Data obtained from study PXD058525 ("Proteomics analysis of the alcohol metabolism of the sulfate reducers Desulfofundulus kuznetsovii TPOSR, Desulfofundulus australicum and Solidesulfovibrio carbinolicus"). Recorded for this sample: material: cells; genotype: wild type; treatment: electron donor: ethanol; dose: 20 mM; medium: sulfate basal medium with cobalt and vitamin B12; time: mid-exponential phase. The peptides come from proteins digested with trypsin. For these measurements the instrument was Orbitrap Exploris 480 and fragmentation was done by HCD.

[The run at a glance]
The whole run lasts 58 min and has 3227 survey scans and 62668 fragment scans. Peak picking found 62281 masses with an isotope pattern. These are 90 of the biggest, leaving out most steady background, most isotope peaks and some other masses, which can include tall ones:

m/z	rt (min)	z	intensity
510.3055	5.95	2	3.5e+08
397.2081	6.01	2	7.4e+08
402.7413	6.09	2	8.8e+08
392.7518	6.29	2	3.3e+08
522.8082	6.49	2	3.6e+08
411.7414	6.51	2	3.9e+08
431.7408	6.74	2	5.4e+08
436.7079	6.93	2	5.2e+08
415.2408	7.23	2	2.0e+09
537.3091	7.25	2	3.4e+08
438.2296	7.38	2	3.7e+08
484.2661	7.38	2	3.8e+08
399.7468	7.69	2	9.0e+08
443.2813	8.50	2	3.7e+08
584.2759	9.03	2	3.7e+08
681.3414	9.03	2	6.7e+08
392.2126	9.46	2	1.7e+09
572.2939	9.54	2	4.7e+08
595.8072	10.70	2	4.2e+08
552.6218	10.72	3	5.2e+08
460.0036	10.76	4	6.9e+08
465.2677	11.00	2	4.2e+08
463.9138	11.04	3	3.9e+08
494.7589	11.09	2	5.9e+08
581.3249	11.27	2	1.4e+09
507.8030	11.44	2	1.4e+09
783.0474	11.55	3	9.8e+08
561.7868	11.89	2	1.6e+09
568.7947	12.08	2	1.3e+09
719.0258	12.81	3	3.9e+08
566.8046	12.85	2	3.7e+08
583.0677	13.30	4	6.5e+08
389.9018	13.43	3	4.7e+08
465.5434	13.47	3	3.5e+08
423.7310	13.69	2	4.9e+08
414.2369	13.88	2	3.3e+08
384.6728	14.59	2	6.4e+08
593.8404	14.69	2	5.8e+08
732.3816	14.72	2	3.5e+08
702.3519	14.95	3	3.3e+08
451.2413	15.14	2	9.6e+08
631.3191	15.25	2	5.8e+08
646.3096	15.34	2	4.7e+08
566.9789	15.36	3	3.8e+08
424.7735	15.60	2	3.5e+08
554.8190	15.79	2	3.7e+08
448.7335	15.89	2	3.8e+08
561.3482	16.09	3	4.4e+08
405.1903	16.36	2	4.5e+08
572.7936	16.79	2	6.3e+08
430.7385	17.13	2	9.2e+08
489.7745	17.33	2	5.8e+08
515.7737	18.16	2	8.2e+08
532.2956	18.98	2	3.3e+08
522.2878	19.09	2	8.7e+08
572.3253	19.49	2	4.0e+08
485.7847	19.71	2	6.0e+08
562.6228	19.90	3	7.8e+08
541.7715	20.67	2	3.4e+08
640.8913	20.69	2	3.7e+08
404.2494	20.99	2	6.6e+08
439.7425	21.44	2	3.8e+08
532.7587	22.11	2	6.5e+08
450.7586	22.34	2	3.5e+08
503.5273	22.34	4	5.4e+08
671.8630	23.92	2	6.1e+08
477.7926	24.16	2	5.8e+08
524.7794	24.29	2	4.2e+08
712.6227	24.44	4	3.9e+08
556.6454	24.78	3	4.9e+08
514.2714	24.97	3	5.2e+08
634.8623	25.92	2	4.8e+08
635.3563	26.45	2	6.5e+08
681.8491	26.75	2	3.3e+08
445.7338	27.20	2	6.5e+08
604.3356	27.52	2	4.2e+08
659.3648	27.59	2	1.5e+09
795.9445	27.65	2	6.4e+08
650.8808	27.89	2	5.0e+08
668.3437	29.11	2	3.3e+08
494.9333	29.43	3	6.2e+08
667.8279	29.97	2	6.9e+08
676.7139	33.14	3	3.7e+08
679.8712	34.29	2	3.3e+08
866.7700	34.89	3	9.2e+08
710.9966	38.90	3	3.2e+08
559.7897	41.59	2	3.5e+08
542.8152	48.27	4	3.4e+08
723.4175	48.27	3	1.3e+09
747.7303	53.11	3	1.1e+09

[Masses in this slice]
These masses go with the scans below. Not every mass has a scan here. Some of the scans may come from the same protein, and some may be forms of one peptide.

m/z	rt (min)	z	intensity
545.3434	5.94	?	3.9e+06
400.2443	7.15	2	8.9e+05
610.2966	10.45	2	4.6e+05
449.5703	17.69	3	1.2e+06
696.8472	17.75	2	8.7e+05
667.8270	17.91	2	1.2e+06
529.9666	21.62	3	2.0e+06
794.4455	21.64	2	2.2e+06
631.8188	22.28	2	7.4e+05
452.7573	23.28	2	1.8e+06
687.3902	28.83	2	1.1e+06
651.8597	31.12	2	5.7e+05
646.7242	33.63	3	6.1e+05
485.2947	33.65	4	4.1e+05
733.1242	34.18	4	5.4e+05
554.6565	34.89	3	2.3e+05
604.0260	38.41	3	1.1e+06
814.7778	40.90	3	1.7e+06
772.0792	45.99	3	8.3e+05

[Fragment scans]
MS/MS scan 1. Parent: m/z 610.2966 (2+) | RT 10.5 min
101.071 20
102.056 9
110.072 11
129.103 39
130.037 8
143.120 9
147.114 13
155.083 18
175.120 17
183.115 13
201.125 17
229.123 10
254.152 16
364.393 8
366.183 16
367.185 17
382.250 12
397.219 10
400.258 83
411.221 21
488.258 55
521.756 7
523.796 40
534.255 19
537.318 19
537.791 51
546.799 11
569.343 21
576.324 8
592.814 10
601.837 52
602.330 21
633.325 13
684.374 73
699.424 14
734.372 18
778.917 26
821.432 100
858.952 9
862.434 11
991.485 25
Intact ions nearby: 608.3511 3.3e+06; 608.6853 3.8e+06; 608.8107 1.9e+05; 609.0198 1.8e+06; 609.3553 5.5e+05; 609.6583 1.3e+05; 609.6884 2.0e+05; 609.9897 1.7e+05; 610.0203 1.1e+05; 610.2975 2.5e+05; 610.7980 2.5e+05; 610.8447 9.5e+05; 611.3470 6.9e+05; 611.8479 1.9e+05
What each peak is: y(1) +R = 175.120, y(4) +EET = 534.255, y(5) +V = 633.325, y(6) +T = 734.372, y(7) +Q = 862.434, y(8) +E = 991.485, b(2) +EV = 229.123, a(1) = 102.056, a(2) = 201.125, imm(Q) = 101.071
Best hit: EVEQTVEETR - highly likely, 90%
Protein: Chemotaxis protein (C3Y92_04050, A0A4P6HIS8, Solidesulfovibrio carbinolicus)

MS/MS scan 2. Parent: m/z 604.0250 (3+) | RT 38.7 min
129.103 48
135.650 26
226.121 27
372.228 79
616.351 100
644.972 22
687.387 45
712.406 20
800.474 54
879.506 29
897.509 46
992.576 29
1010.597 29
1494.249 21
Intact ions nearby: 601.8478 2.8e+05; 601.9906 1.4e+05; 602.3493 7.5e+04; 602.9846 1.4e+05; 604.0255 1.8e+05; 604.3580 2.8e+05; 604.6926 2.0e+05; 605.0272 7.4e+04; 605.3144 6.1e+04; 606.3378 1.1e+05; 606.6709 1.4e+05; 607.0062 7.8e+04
What each peak is: y(3) +PQK = 372.228, y(5) +PF = 616.351, y(6) +A = 687.387, y(7) +L = 800.474, b(9) = 897.509, b(10) +L = 1010.597, y(1)-H2O = 129.103, b(9)-H2O = 879.506, int PQ = 226.121
Best hit: GKPLSELATLLAPFPQK - highly likely, 90%
Protein: Phosphoglucosamine mutase (glmM, A0A4P6HRG0, Solidesulfovibrio carbinolicus)

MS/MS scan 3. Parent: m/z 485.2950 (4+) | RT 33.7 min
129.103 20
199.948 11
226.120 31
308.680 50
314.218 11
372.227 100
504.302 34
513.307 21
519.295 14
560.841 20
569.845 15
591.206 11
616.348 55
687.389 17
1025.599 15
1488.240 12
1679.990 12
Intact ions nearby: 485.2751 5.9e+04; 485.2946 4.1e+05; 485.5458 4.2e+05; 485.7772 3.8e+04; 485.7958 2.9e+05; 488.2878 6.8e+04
Compared with scan 2, this peptide measures about 128.10 Da heavier. Recurring here: scan 2's y(3), y(5) and y(6). Moved by the same mass: that scan's b(9) to 1025.599 (b(10) here).
What each peak is: y(3) +PQK = 372.227, y(4) +F = 519.295, y(5) +P = 616.348, y(5)^2 = 308.680, y(6) +A = 687.389, b(3) +KGK = 314.218, b(10) = 1025.599, b(10)^2 = 513.307, b(11)^2 +L = 569.845, y(1)-H2O = 129.103, b(10)-H2O^2 = 504.302, b(11)-H2O^2 = 560.841, int PQ = 226.120
Best hit: KGKPLSELATLLAPFPQK - highly likely, 90%
Protein: Phosphoglucosamine mutase (glmM, A0A4P6HRG0, Solidesulfovibrio carbinolicus)

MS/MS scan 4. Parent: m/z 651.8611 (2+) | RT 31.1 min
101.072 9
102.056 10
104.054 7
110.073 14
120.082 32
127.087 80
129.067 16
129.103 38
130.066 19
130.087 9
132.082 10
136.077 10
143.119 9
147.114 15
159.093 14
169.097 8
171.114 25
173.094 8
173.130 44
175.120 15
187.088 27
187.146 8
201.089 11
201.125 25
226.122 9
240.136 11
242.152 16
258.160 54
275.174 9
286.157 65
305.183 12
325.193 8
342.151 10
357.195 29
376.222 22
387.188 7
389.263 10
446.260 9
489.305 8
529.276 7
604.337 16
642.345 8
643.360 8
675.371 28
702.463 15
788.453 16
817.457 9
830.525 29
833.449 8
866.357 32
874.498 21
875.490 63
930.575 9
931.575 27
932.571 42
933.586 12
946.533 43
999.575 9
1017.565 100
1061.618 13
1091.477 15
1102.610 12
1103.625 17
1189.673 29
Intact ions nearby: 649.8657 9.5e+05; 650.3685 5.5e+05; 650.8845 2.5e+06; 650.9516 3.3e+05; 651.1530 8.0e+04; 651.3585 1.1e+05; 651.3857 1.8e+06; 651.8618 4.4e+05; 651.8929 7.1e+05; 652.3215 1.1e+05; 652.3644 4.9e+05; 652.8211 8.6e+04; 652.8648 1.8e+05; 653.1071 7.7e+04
What each peak is: y(1) +K = 147.114, y(3) +GT = 305.183, y(4) +A = 376.222, y(5) +I = 489.305, y(6) +D = 604.337, y(7) +A = 675.371, y(8) +L = 788.453, y(9) +S = 875.490, y(10) +A = 946.533, y(11) +A = 1017.565, b(2) +VW = 286.157, b(3) +A = 357.195, y(1)-H2O = 129.103, y(1)-NH3 = 130.087, a(2) = 258.160, int IAG = 242.152, int SLAD = 387.188, imm(W) = 159.093
Best hit: VWAASLADIAGTK - almost certain, 99%
Protein: Nucleotidyl transferase AbiEii/AbiGii toxin family protein (C3Y92_13730, A0A4P6HNJ9, Solidesulfovibrio carbinolicus)

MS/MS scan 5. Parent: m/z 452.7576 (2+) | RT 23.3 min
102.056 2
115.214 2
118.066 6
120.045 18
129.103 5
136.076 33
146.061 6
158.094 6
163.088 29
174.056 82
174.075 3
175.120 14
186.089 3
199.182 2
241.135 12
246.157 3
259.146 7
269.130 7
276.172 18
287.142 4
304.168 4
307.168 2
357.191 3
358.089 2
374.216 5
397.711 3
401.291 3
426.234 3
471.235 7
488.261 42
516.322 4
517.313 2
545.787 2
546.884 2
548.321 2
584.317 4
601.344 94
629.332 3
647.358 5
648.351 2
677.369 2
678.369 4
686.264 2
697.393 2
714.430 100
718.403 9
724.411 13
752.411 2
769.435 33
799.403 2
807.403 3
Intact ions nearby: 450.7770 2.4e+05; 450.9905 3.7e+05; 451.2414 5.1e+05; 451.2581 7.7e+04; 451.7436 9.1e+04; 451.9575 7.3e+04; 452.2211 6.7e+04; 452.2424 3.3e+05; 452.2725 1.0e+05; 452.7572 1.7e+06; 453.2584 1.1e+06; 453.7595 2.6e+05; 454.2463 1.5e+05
What each peak is: -
Best hit: none found

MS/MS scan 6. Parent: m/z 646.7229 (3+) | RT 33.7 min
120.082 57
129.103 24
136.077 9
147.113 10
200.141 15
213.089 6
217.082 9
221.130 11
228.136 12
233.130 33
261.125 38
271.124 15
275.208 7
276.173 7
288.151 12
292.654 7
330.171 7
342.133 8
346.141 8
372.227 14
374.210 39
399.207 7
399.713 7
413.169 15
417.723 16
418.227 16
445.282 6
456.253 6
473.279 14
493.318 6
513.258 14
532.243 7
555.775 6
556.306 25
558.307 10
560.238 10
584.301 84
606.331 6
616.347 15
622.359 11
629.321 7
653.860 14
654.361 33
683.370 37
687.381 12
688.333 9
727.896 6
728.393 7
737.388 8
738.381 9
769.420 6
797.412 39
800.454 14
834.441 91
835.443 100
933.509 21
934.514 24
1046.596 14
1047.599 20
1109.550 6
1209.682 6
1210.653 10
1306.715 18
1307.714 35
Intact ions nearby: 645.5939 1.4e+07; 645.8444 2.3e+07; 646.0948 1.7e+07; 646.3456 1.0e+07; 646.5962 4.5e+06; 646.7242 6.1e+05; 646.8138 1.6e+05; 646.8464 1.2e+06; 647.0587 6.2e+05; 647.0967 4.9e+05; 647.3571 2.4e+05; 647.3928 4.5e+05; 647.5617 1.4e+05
The same neutral mass as scan 3, at another charge and at about the same time. Recurring here: that scan's y(3), y(5) and y(6).
What each peak is: y(1) +K = 147.113, y(3) +PQ = 372.227, y(5) +PF = 616.347, y(6) +A = 687.381, y(7) +L = 800.454, y(1)-H2O = 129.103, imm(F) = 120.082
Best hit: KGKPLSELATLLAPFPQK - highly likely, 90%
Protein: Phosphoglucosamine mutase (glmM, A0A4P6HRG0, Solidesulfovibrio carbinolicus)
Another precursor seems to contribute: MRPAGAVNLDTFPYLVPDEAFKK [z=4] - y(2) = 275.208, b(2) = 288.151, y(4) = 493.318, b(5) = 513.258, b(6) = 584.301, y(5) = 622.359, b(7) = 683.370, y(6) = 737.388, b(8) = 797.412, y(7) = 834.441, y(8) = 933.509, y(9) = 1046.596, y(11) = 1306.715

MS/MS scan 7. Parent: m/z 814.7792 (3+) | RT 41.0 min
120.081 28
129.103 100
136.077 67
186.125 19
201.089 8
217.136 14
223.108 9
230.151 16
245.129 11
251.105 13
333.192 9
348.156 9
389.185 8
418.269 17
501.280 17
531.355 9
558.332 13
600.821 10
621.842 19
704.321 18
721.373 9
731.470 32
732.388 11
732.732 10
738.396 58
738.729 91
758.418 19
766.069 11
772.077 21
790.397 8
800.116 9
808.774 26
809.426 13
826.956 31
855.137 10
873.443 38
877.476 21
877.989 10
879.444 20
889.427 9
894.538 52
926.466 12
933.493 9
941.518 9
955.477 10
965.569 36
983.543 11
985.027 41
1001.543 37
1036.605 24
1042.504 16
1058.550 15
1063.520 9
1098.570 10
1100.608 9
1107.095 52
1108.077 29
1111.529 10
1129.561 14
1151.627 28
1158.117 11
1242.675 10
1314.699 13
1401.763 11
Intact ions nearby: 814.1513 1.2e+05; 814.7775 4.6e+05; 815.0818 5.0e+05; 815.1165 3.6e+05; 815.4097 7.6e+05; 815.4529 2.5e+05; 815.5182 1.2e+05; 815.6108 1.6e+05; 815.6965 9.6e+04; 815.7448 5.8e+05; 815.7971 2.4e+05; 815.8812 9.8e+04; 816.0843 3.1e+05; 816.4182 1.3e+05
What each peak is: y(6) = 558.332, y(8) +AE = 758.418, y(9) +D = 873.443, y(10) +K = 1001.543, y(10)^2 = 501.280, y(11) +V = 1100.608, y(13) +AA = 1242.675, y(13)^2 = 621.842, y(17)^2 = 826.956, y(18)^2 +T = 877.476, y(19)^2 +Q = 941.518, y(20)^2 +S = 985.027, y(21)^2 +F = 1058.550, y(22)^2 +P = 1107.095, y(22)^3 = 738.396, y(23)^3 +T = 772.077, b(2) +KT = 230.151, b(7) = 790.397, b(11)^2 = 600.821, y(10)-H2O = 983.543, y(22)-NH3^2 = 1098.570, precursor-H2O^3 = 808.774, imm(F) = 120.081, y(22)^3 isotope = 738.729
Best hit: KTPFSQTPAIEAAVKDAEAALAGR - almost certain, 99%
Protein: Phosphoglucosamine mutase (glmM, A0A4P6HRG0, Solidesulfovibrio carbinolicus)
Another precursor seems to contribute: FGKPGAYSAYSYDAAYSLLSAIK [z=3] - b(3) = 333.192, y(4) = 418.269, y(5) = 531.355, b(7) = 721.373, y(7) = 731.470, b(9) = 879.444, y(8) = 894.538, y(9) = 965.569, y(10) = 1036.605, b(10) = 1042.504, y(11) = 1151.627, y(12) = 1314.699

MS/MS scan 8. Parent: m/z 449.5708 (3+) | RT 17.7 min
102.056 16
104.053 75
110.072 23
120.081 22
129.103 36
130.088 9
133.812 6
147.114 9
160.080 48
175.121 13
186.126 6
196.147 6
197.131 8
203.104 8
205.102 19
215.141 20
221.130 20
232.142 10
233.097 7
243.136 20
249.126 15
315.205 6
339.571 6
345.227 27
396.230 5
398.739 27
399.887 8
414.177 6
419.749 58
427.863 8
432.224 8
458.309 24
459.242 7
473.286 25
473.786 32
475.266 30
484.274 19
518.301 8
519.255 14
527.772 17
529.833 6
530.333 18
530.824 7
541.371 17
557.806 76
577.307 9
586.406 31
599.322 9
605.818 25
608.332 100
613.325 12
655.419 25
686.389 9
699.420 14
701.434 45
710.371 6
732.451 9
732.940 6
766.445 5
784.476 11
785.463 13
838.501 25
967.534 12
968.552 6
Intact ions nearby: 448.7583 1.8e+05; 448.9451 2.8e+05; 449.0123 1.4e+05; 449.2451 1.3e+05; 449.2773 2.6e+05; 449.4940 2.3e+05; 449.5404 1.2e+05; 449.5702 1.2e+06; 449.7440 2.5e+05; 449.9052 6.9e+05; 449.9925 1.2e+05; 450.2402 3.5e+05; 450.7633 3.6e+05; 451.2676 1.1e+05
What each peak is: y(1) +R = 175.121, y(2) +G = 232.142, y(3) +L = 345.227, y(4) +I = 458.309, y(5) +K = 586.406, y(6) +D = 701.434, y(7) +H = 838.501, y(7)^2 = 419.749, y(8) +E = 967.534, y(8)^2 = 484.274, y(9)^2 +F = 557.806, y(10)^2 +T = 608.332, b(2) +MT = 233.097, y(8)-H2O^2 = 475.266, y(10)-H2O^2 = 599.322, a(2) = 205.102, int TF-CO = 221.130, int TF = 249.126, int FEH = 414.177, imm(E) = 102.056, imm(M) = 104.053, imm(H) = 110.072, imm(F) = 120.081
Best hit: MTFEHDKILGR - almost certain, 99%
Protein: D-glycero-beta-D-manno-heptose 1-phosphate adenylyltransferase (rfaE2, A0A4P6HK92, Solidesulfovibrio carbinolicus)

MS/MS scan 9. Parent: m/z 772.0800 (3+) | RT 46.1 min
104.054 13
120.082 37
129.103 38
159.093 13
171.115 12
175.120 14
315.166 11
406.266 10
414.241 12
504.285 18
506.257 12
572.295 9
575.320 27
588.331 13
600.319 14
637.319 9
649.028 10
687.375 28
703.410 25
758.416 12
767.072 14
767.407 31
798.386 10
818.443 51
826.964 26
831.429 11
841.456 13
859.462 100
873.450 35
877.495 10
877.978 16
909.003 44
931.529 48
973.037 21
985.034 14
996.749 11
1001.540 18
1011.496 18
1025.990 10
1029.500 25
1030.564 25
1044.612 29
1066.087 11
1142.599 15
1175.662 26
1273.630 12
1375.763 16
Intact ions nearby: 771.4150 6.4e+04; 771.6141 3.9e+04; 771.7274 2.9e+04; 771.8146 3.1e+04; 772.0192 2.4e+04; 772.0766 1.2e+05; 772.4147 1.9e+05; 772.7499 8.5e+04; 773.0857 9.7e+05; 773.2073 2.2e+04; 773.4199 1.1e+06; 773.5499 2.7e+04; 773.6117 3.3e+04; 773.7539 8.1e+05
Against scan 7, the neutral mass is about 128.10 Da lighter. The peaks in common include that scan's y(8), y(9), y(10), y(17)^2, y(18)^2 and y(20)^2.
What each peak is: y(1) +R = 175.120, y(7) = 687.375, y(8) +A = 758.416, y(9) +D = 873.450, y(10) +K = 1001.540, y(17)^2 = 826.964, y(18)^2 +T = 877.495, y(20)^2 +SQ = 985.034, y(17)-NH3^2 = 818.443, a(2) = 171.115, int KDA = 315.166, imm(F) = 120.082
Best hit: TPFSQTPAIEAAVKDAEAALAGR - highly likely, 90%
Protein: Phosphoglucosamine mutase (glmM, A0A4P6HRG0, Solidesulfovibrio carbinolicus)

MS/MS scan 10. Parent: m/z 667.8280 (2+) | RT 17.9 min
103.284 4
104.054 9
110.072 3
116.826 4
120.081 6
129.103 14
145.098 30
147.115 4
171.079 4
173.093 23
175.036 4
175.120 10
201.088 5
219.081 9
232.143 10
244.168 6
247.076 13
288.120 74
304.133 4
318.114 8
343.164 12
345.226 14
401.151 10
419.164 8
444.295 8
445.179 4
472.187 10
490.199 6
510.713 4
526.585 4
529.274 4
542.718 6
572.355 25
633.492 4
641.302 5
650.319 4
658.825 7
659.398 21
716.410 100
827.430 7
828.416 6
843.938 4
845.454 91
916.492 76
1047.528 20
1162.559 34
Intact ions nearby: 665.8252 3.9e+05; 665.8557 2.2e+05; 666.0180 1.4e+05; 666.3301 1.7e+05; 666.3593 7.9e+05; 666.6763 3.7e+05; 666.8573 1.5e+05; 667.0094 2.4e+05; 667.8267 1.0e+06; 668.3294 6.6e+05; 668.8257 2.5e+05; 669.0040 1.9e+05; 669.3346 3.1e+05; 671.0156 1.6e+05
What each peak is: y(1) +R = 175.120, y(2) +G = 232.143, y(3) +L = 345.226, y(4) +V = 444.295, y(6) +GA = 572.355, y(8) +GS = 716.410, y(9) +E = 845.454, y(10) +A = 916.492, y(11) +M = 1047.528, y(12) +D = 1162.559, b(2) +TA = 173.093, b(3) +D = 288.120, b(4) +M = 419.164, b(5) +A = 490.199, b(4)-H2O = 401.151, b(5)-H2O = 472.187, a(2) = 145.098, precursor-H2O^2 = 658.825, int AE = 201.088, int DM-CO = 219.081, int DM = 247.076, int ADM = 318.114, imm(M) = 104.054
Best hit: TADMAEGSGAVLGR - almost certain, 99%
Protein: Chemotaxis protein (C3Y92_04050, A0A4P6HIS8, Solidesulfovibrio carbinolicus)

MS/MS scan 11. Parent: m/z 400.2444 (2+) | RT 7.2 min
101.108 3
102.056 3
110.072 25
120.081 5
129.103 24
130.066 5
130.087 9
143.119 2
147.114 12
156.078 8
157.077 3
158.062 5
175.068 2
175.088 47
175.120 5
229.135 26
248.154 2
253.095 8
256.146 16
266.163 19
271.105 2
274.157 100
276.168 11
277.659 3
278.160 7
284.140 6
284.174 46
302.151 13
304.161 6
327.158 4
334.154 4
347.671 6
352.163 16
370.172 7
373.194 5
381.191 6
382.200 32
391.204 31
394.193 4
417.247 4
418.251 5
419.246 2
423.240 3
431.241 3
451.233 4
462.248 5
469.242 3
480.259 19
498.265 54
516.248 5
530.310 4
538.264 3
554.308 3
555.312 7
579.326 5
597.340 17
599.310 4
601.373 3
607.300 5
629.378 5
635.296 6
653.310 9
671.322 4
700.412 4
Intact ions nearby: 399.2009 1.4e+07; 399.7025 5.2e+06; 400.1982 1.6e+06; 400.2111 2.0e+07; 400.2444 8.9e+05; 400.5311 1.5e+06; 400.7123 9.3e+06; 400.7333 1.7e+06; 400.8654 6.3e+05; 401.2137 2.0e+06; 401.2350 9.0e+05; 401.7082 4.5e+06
What each peak is: y(1) +R = 175.120, y(3) +QQ = 431.241, y(4) +V = 530.310, y(5) +V = 629.378, y(6) +A = 700.412, a(2) = 143.119
Best hit: VAVVQQR - highly likely, 90%
Protein: Nucleotidyl transferase AbiEii/AbiGii toxin family protein (C3Y92_13730, A0A4P6HNJ9, Solidesulfovibrio carbinolicus)

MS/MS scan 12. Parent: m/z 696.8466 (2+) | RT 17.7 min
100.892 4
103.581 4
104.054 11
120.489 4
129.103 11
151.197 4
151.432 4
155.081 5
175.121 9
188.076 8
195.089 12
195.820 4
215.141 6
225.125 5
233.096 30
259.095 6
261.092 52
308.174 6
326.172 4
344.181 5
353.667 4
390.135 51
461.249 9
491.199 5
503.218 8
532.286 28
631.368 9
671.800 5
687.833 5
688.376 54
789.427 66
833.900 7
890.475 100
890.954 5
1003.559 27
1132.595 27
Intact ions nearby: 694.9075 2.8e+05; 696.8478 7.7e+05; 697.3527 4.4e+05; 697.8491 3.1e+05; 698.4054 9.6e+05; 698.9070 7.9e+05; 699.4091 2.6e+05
What each peak is: y(1) +R = 175.121, y(4) +NTA = 461.249, y(5) +A = 532.286, y(7) +GV = 688.376, y(8) +T = 789.427, y(9) +T = 890.475, y(10) +L = 1003.559, y(11) +E = 1132.595, b(2) +ME = 261.092, b(3) +E = 390.135, b(4) +L = 503.218, a(2) = 233.096, int LT = 215.141, int EE = 259.095, int ELT-H2O = 326.172, int ELT = 344.181, imm(M) = 104.054
Best hit: MEELTTGVANTAR - almost certain, 99%
Protein: Chemotaxis protein (C3Y92_04050, A0A4P6HIS8, Solidesulfovibrio carbinolicus)

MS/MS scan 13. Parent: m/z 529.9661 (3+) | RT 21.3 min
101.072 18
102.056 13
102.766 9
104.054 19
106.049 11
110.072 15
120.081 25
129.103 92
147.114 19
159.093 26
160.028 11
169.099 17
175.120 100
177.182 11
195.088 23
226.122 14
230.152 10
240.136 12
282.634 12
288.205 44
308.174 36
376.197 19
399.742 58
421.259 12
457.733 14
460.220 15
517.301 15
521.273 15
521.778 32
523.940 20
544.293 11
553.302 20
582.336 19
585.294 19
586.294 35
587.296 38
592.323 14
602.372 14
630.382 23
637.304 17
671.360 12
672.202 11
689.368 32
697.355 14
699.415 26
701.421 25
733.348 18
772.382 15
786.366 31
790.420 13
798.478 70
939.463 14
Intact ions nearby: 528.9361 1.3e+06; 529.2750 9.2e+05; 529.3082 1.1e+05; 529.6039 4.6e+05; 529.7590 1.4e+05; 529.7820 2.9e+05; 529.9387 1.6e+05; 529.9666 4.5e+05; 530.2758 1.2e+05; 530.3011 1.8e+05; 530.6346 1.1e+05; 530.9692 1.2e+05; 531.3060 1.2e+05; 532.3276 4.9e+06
What each peak is: y(1) +K = 147.114, y(5) = 517.301, y(6) +I = 630.382, y(7) +A = 701.421, y(8) +P = 798.478, y(8)^2 = 399.742, b(2) +KT = 230.152, b(6) = 689.368, b(7) +T = 790.420, y(1)-H2O = 129.103, b(6)-H2O = 671.360, int PFSQ = 460.220, int PAIEAA = 553.302, imm(Q) = 101.072, imm(E) = 102.056, imm(F) = 120.081
Best hit: KTPFSQTPAIEAAVK - almost certain, 99%
Protein: Phosphoglucosamine mutase (glmM, A0A4P6HRG0, Solidesulfovibrio carbinolicus)

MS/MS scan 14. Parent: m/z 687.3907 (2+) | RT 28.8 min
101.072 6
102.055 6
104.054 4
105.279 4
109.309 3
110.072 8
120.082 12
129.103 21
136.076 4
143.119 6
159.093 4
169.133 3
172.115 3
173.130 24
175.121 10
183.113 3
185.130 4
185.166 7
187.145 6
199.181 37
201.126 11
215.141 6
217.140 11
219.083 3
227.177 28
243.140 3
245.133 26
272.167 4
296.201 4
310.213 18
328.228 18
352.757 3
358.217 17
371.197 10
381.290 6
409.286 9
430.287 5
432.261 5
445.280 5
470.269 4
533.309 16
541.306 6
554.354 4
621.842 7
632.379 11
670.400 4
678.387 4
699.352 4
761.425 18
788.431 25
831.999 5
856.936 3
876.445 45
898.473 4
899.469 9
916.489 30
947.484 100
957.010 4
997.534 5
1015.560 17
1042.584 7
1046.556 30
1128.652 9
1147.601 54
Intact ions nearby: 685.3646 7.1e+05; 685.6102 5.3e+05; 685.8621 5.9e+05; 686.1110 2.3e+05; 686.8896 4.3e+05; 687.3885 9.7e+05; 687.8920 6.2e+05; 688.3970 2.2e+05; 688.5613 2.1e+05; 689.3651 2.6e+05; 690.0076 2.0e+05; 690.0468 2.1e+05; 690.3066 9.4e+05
What each peak is: y(1) +R = 175.121, y(4) +SVA = 432.261, y(5) +T = 533.309, y(6) +V = 632.379, y(7) +E = 761.425, y(8) +D = 876.445, y(9) +A = 947.484, y(10) +V = 1046.556, y(11) +T = 1147.601, b(2) +LL = 227.177, b(3) +T = 328.228, y(12)-H2O^2 = 621.842, b(3)-H2O = 310.213, b(4)-H2O = 409.286, a(2) = 199.181, precursor-H2O^2 = 678.387, int TV-CO = 173.130, int TV-H2O = 183.113, int LT-CO = 187.145, int TV = 201.126, int LT = 215.141, imm(E) = 102.055
Best hit: LLTVADEVTSVAR - almost certain, 99%
Protein: Chemotaxis protein (C3Y92_04050, A0A4P6HIS8, Solidesulfovibrio carbinolicus)

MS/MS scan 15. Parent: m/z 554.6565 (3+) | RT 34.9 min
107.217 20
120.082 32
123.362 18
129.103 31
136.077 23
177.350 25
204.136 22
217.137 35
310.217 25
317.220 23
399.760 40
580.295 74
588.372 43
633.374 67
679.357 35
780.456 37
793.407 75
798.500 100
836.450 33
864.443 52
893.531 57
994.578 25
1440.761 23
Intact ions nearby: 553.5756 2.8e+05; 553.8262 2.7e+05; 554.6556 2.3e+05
What each peak is: y(2) +GK = 204.136, y(3) +L = 317.220, y(6) +TGI = 588.372, y(8) +PL = 798.500, y(8)^2 = 399.760, b(4) = 580.295, b(5) +V = 679.357, b(6) +N = 793.407, b(7) +A = 864.443, y(1)-H2O = 129.103, a(7) = 836.450, imm(F) = 120.082
Best hit: RFEFVNAPLTGILGK - almost certain, 99%
Protein: Chemotaxis protein (C3Y92_04050, A0A4P6HIS8, Solidesulfovibrio carbinolicus)

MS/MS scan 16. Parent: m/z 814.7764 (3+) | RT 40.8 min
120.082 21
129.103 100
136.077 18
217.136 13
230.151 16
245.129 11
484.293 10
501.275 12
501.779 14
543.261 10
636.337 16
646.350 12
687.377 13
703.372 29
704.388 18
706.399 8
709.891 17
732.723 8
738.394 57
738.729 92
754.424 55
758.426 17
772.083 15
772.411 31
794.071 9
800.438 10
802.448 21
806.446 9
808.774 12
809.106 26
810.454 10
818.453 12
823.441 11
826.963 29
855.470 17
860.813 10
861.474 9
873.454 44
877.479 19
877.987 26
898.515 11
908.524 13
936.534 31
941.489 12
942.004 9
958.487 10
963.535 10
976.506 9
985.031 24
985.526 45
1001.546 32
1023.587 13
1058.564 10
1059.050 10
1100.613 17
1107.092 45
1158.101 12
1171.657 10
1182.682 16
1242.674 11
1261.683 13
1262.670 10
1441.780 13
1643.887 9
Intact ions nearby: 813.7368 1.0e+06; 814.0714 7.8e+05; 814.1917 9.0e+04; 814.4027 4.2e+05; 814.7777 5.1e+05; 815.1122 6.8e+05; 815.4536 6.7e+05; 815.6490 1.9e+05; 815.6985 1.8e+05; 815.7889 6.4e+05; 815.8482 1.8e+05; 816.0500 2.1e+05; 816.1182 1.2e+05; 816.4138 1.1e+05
Same precursor as scan 7 and at about the same time. Shared peaks include scan 7's y(13), y(17)^2, y(18)^2, y(20)^2, y(21)^2, y(22)^2, y(22)^3 and y(23)^3.
What each peak is: y(7) = 687.377, y(8) +A = 758.426, y(9) +D = 873.454, y(10) +K = 1001.546, y(10)^2 = 501.275, y(11) +V = 1100.613, y(12) +A = 1171.657, y(13) +A = 1242.674, y(17)^2 = 826.963, y(18)^2 +T = 877.479, y(19)^2 +Q = 941.489, y(20)^2 +S = 985.031, y(21)^2 +F = 1058.564, y(22)^2 +P = 1107.092, y(22)^3 = 738.394, y(23)^3 +T = 772.083, b(2) +KT = 230.151, b(9) = 958.487, b(12)^2 +IEA = 636.337, b(14) +AV = 1441.780, y(17)-NH3^2 = 818.453, y(20)-NH3^2 = 976.506, b(7)-H2O = 772.411, precursor-H2O^3 = 808.774, precursor-NH3^3 = 809.106, imm(F) = 120.082, y(10)^2 isotope = 501.779, y(22)^3 isotope = 738.729, y(18)^2 isotope = 877.987, y(20)^2 isotope = 985.526
Best hit: KTPFSQTPAIEAAVKDAEAALAGR - almost certain, 99%
Protein: Phosphoglucosamine mutase (glmM, A0A4P6HRG0, Solidesulfovibrio carbinolicus)
Another precursor seems to contribute: VRLDPNQLPPMPVALVGTLAEGR [z=3] - b(4) = 484.293, y(8) = 802.448, b(8) = 936.534, b(11) = 1261.683

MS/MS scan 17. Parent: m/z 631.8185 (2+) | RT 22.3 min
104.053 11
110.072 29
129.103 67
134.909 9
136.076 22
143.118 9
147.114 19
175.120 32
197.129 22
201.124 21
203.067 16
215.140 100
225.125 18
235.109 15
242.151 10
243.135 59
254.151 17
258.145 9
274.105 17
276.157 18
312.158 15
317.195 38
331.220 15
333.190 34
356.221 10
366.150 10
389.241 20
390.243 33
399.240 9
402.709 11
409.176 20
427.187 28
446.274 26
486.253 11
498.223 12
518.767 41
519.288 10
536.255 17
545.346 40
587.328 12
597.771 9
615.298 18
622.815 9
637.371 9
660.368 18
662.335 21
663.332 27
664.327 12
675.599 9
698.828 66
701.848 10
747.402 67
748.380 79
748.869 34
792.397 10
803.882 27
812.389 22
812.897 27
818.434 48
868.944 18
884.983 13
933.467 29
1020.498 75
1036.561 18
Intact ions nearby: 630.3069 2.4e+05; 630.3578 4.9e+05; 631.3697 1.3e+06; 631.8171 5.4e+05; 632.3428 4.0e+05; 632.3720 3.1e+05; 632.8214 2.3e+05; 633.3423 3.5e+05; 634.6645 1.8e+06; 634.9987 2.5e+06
What each peak is: y(1) +R = 175.120, y(3) +SA = 333.190, y(4) +L = 446.274, y(5) +V = 545.346, y(6) +D = 660.368, y(7) +S = 747.402, y(8) +A = 818.434, y(9) +D = 933.467, y(10) +S = 1020.498, b(2) +EL = 243.135, b(2)-H2O = 225.125, b(3)-H2O = 312.158, b(4)-H2O = 427.187, b(5)-H2O = 498.223, a(2) = 215.140, precursor-H2O^2 = 622.815, int SDA = 274.105
Best hit: ELSDASDVLSAR - almost certain, 99%
Protein: Chemotaxis protein (C3Y92_04050, A0A4P6HIS8, Solidesulfovibrio carbinolicus)

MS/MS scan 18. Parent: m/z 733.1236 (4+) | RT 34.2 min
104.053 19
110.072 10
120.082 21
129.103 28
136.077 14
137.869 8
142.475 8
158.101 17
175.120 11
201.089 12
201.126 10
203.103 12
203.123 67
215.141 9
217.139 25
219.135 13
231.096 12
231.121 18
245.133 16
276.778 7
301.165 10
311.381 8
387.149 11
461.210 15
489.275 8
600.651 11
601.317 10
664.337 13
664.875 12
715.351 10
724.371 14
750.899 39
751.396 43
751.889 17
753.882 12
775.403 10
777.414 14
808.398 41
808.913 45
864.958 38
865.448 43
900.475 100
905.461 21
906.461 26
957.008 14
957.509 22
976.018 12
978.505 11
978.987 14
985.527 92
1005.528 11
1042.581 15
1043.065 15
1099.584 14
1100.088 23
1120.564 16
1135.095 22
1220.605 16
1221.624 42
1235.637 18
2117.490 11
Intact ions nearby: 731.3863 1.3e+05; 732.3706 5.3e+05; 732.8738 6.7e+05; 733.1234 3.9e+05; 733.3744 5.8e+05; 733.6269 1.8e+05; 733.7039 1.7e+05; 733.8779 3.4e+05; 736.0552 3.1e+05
What each peak is: y(1) +R = 175.120, y(4) +EKG = 489.275, y(12)^2 = 664.875, y(14)^2 +GD = 750.899, y(16)^2 +LD = 864.958, y(17)^2 +A = 900.475, y(17)^3 = 600.651, y(18)^2 +I = 957.008, y(19)^2 +G = 985.527, y(21)^2 +DI = 1099.584, y(22)^2 +A = 1135.095, b(2) +MV = 231.121, b(4) +TE = 461.210, a(2) = 203.123, int EA = 201.089, int VT = 201.126, imm(M) = 104.053, y(14)^2 isotope = 751.396, y(18)^2 isotope = 957.509, y(21)^2 isotope = 1100.088
Best hit: MVTEAEADIGIALDGDADRVIVADEKGR - highly likely, 90%
Protein: Phosphoglucosamine mutase (glmM, A0A4P6HRG0, Solidesulfovibrio carbinolicus)

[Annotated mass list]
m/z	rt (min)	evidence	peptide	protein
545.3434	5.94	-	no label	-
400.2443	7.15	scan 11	VAVVQQR	Nucleotidyl transferase AbiEii/AbiGii toxin family protein (A0A4P6HNJ9)
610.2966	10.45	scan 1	EVEQTVEETR	Chemotaxis protein (A0A4P6HIS8)
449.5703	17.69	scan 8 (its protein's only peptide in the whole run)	MTFEHDKILGR	rfaE2 (rests on one peptide)
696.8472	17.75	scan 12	MEELTTGVANTAR	Chemotaxis protein (A0A4P6HIS8)
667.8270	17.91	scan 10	TADMAEGSGAVLGR	Chemotaxis protein (A0A4P6HIS8)
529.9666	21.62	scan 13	KTPFSQTPAIEAAVK	glmM
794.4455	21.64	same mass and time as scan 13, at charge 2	KTPFSQTPAIEAAVK	glmM
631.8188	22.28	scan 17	ELSDASDVLSAR	Chemotaxis protein (A0A4P6HIS8)
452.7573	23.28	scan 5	no label	-
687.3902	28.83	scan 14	LLTVADEVTSVAR	Chemotaxis protein (A0A4P6HIS8)
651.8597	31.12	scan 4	VWAASLADIAGTK	Nucleotidyl transferase AbiEii/AbiGii toxin family protein (A0A4P6HNJ9)
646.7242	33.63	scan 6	KGKPLSELATLLAPFPQK	glmM
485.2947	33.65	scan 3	KGKPLSELATLLAPFPQK	glmM
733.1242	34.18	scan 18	MVTEAEADIGIALDGDADRVIVADEKGR	glmM
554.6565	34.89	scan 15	RFEFVNAPLTGILGK	Chemotaxis protein (A0A4P6HIS8)
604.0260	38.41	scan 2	GKPLSELATLLAPFPQK	glmM
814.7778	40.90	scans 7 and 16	KTPFSQTPAIEAAVKDAEAALAGR	glmM
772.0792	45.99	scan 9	TPFSQTPAIEAAVKDAEAALAGR	glmM

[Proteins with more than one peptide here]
- Scans 1, 10, 12, 14, 15 and 17: 6 peptides of Chemotaxis protein (C3Y92_04050, A0A4P6HIS8, Solidesulfovibrio carbinolicus). These scans cover residues 284-298, 388-425, 468-477 and 584-597 of its 671 residues.
- Scans 2, 3, 6, 7, 9, 13, 16 and 18: 6 peptides of Phosphoglucosamine mutase (glmM, A0A4P6HRG0, Solidesulfovibrio carbinolicus). These scans cover residues 231-258, 359-376 and 385-408 of its 450 residues.
- Scans 4 and 11: 2 peptides of Nucleotidyl transferase AbiEii/AbiGii toxin family protein (C3Y92_13730, A0A4P6HNJ9, Solidesulfovibrio carbinolicus). These scans cover residues 116-135 of its 225 residues.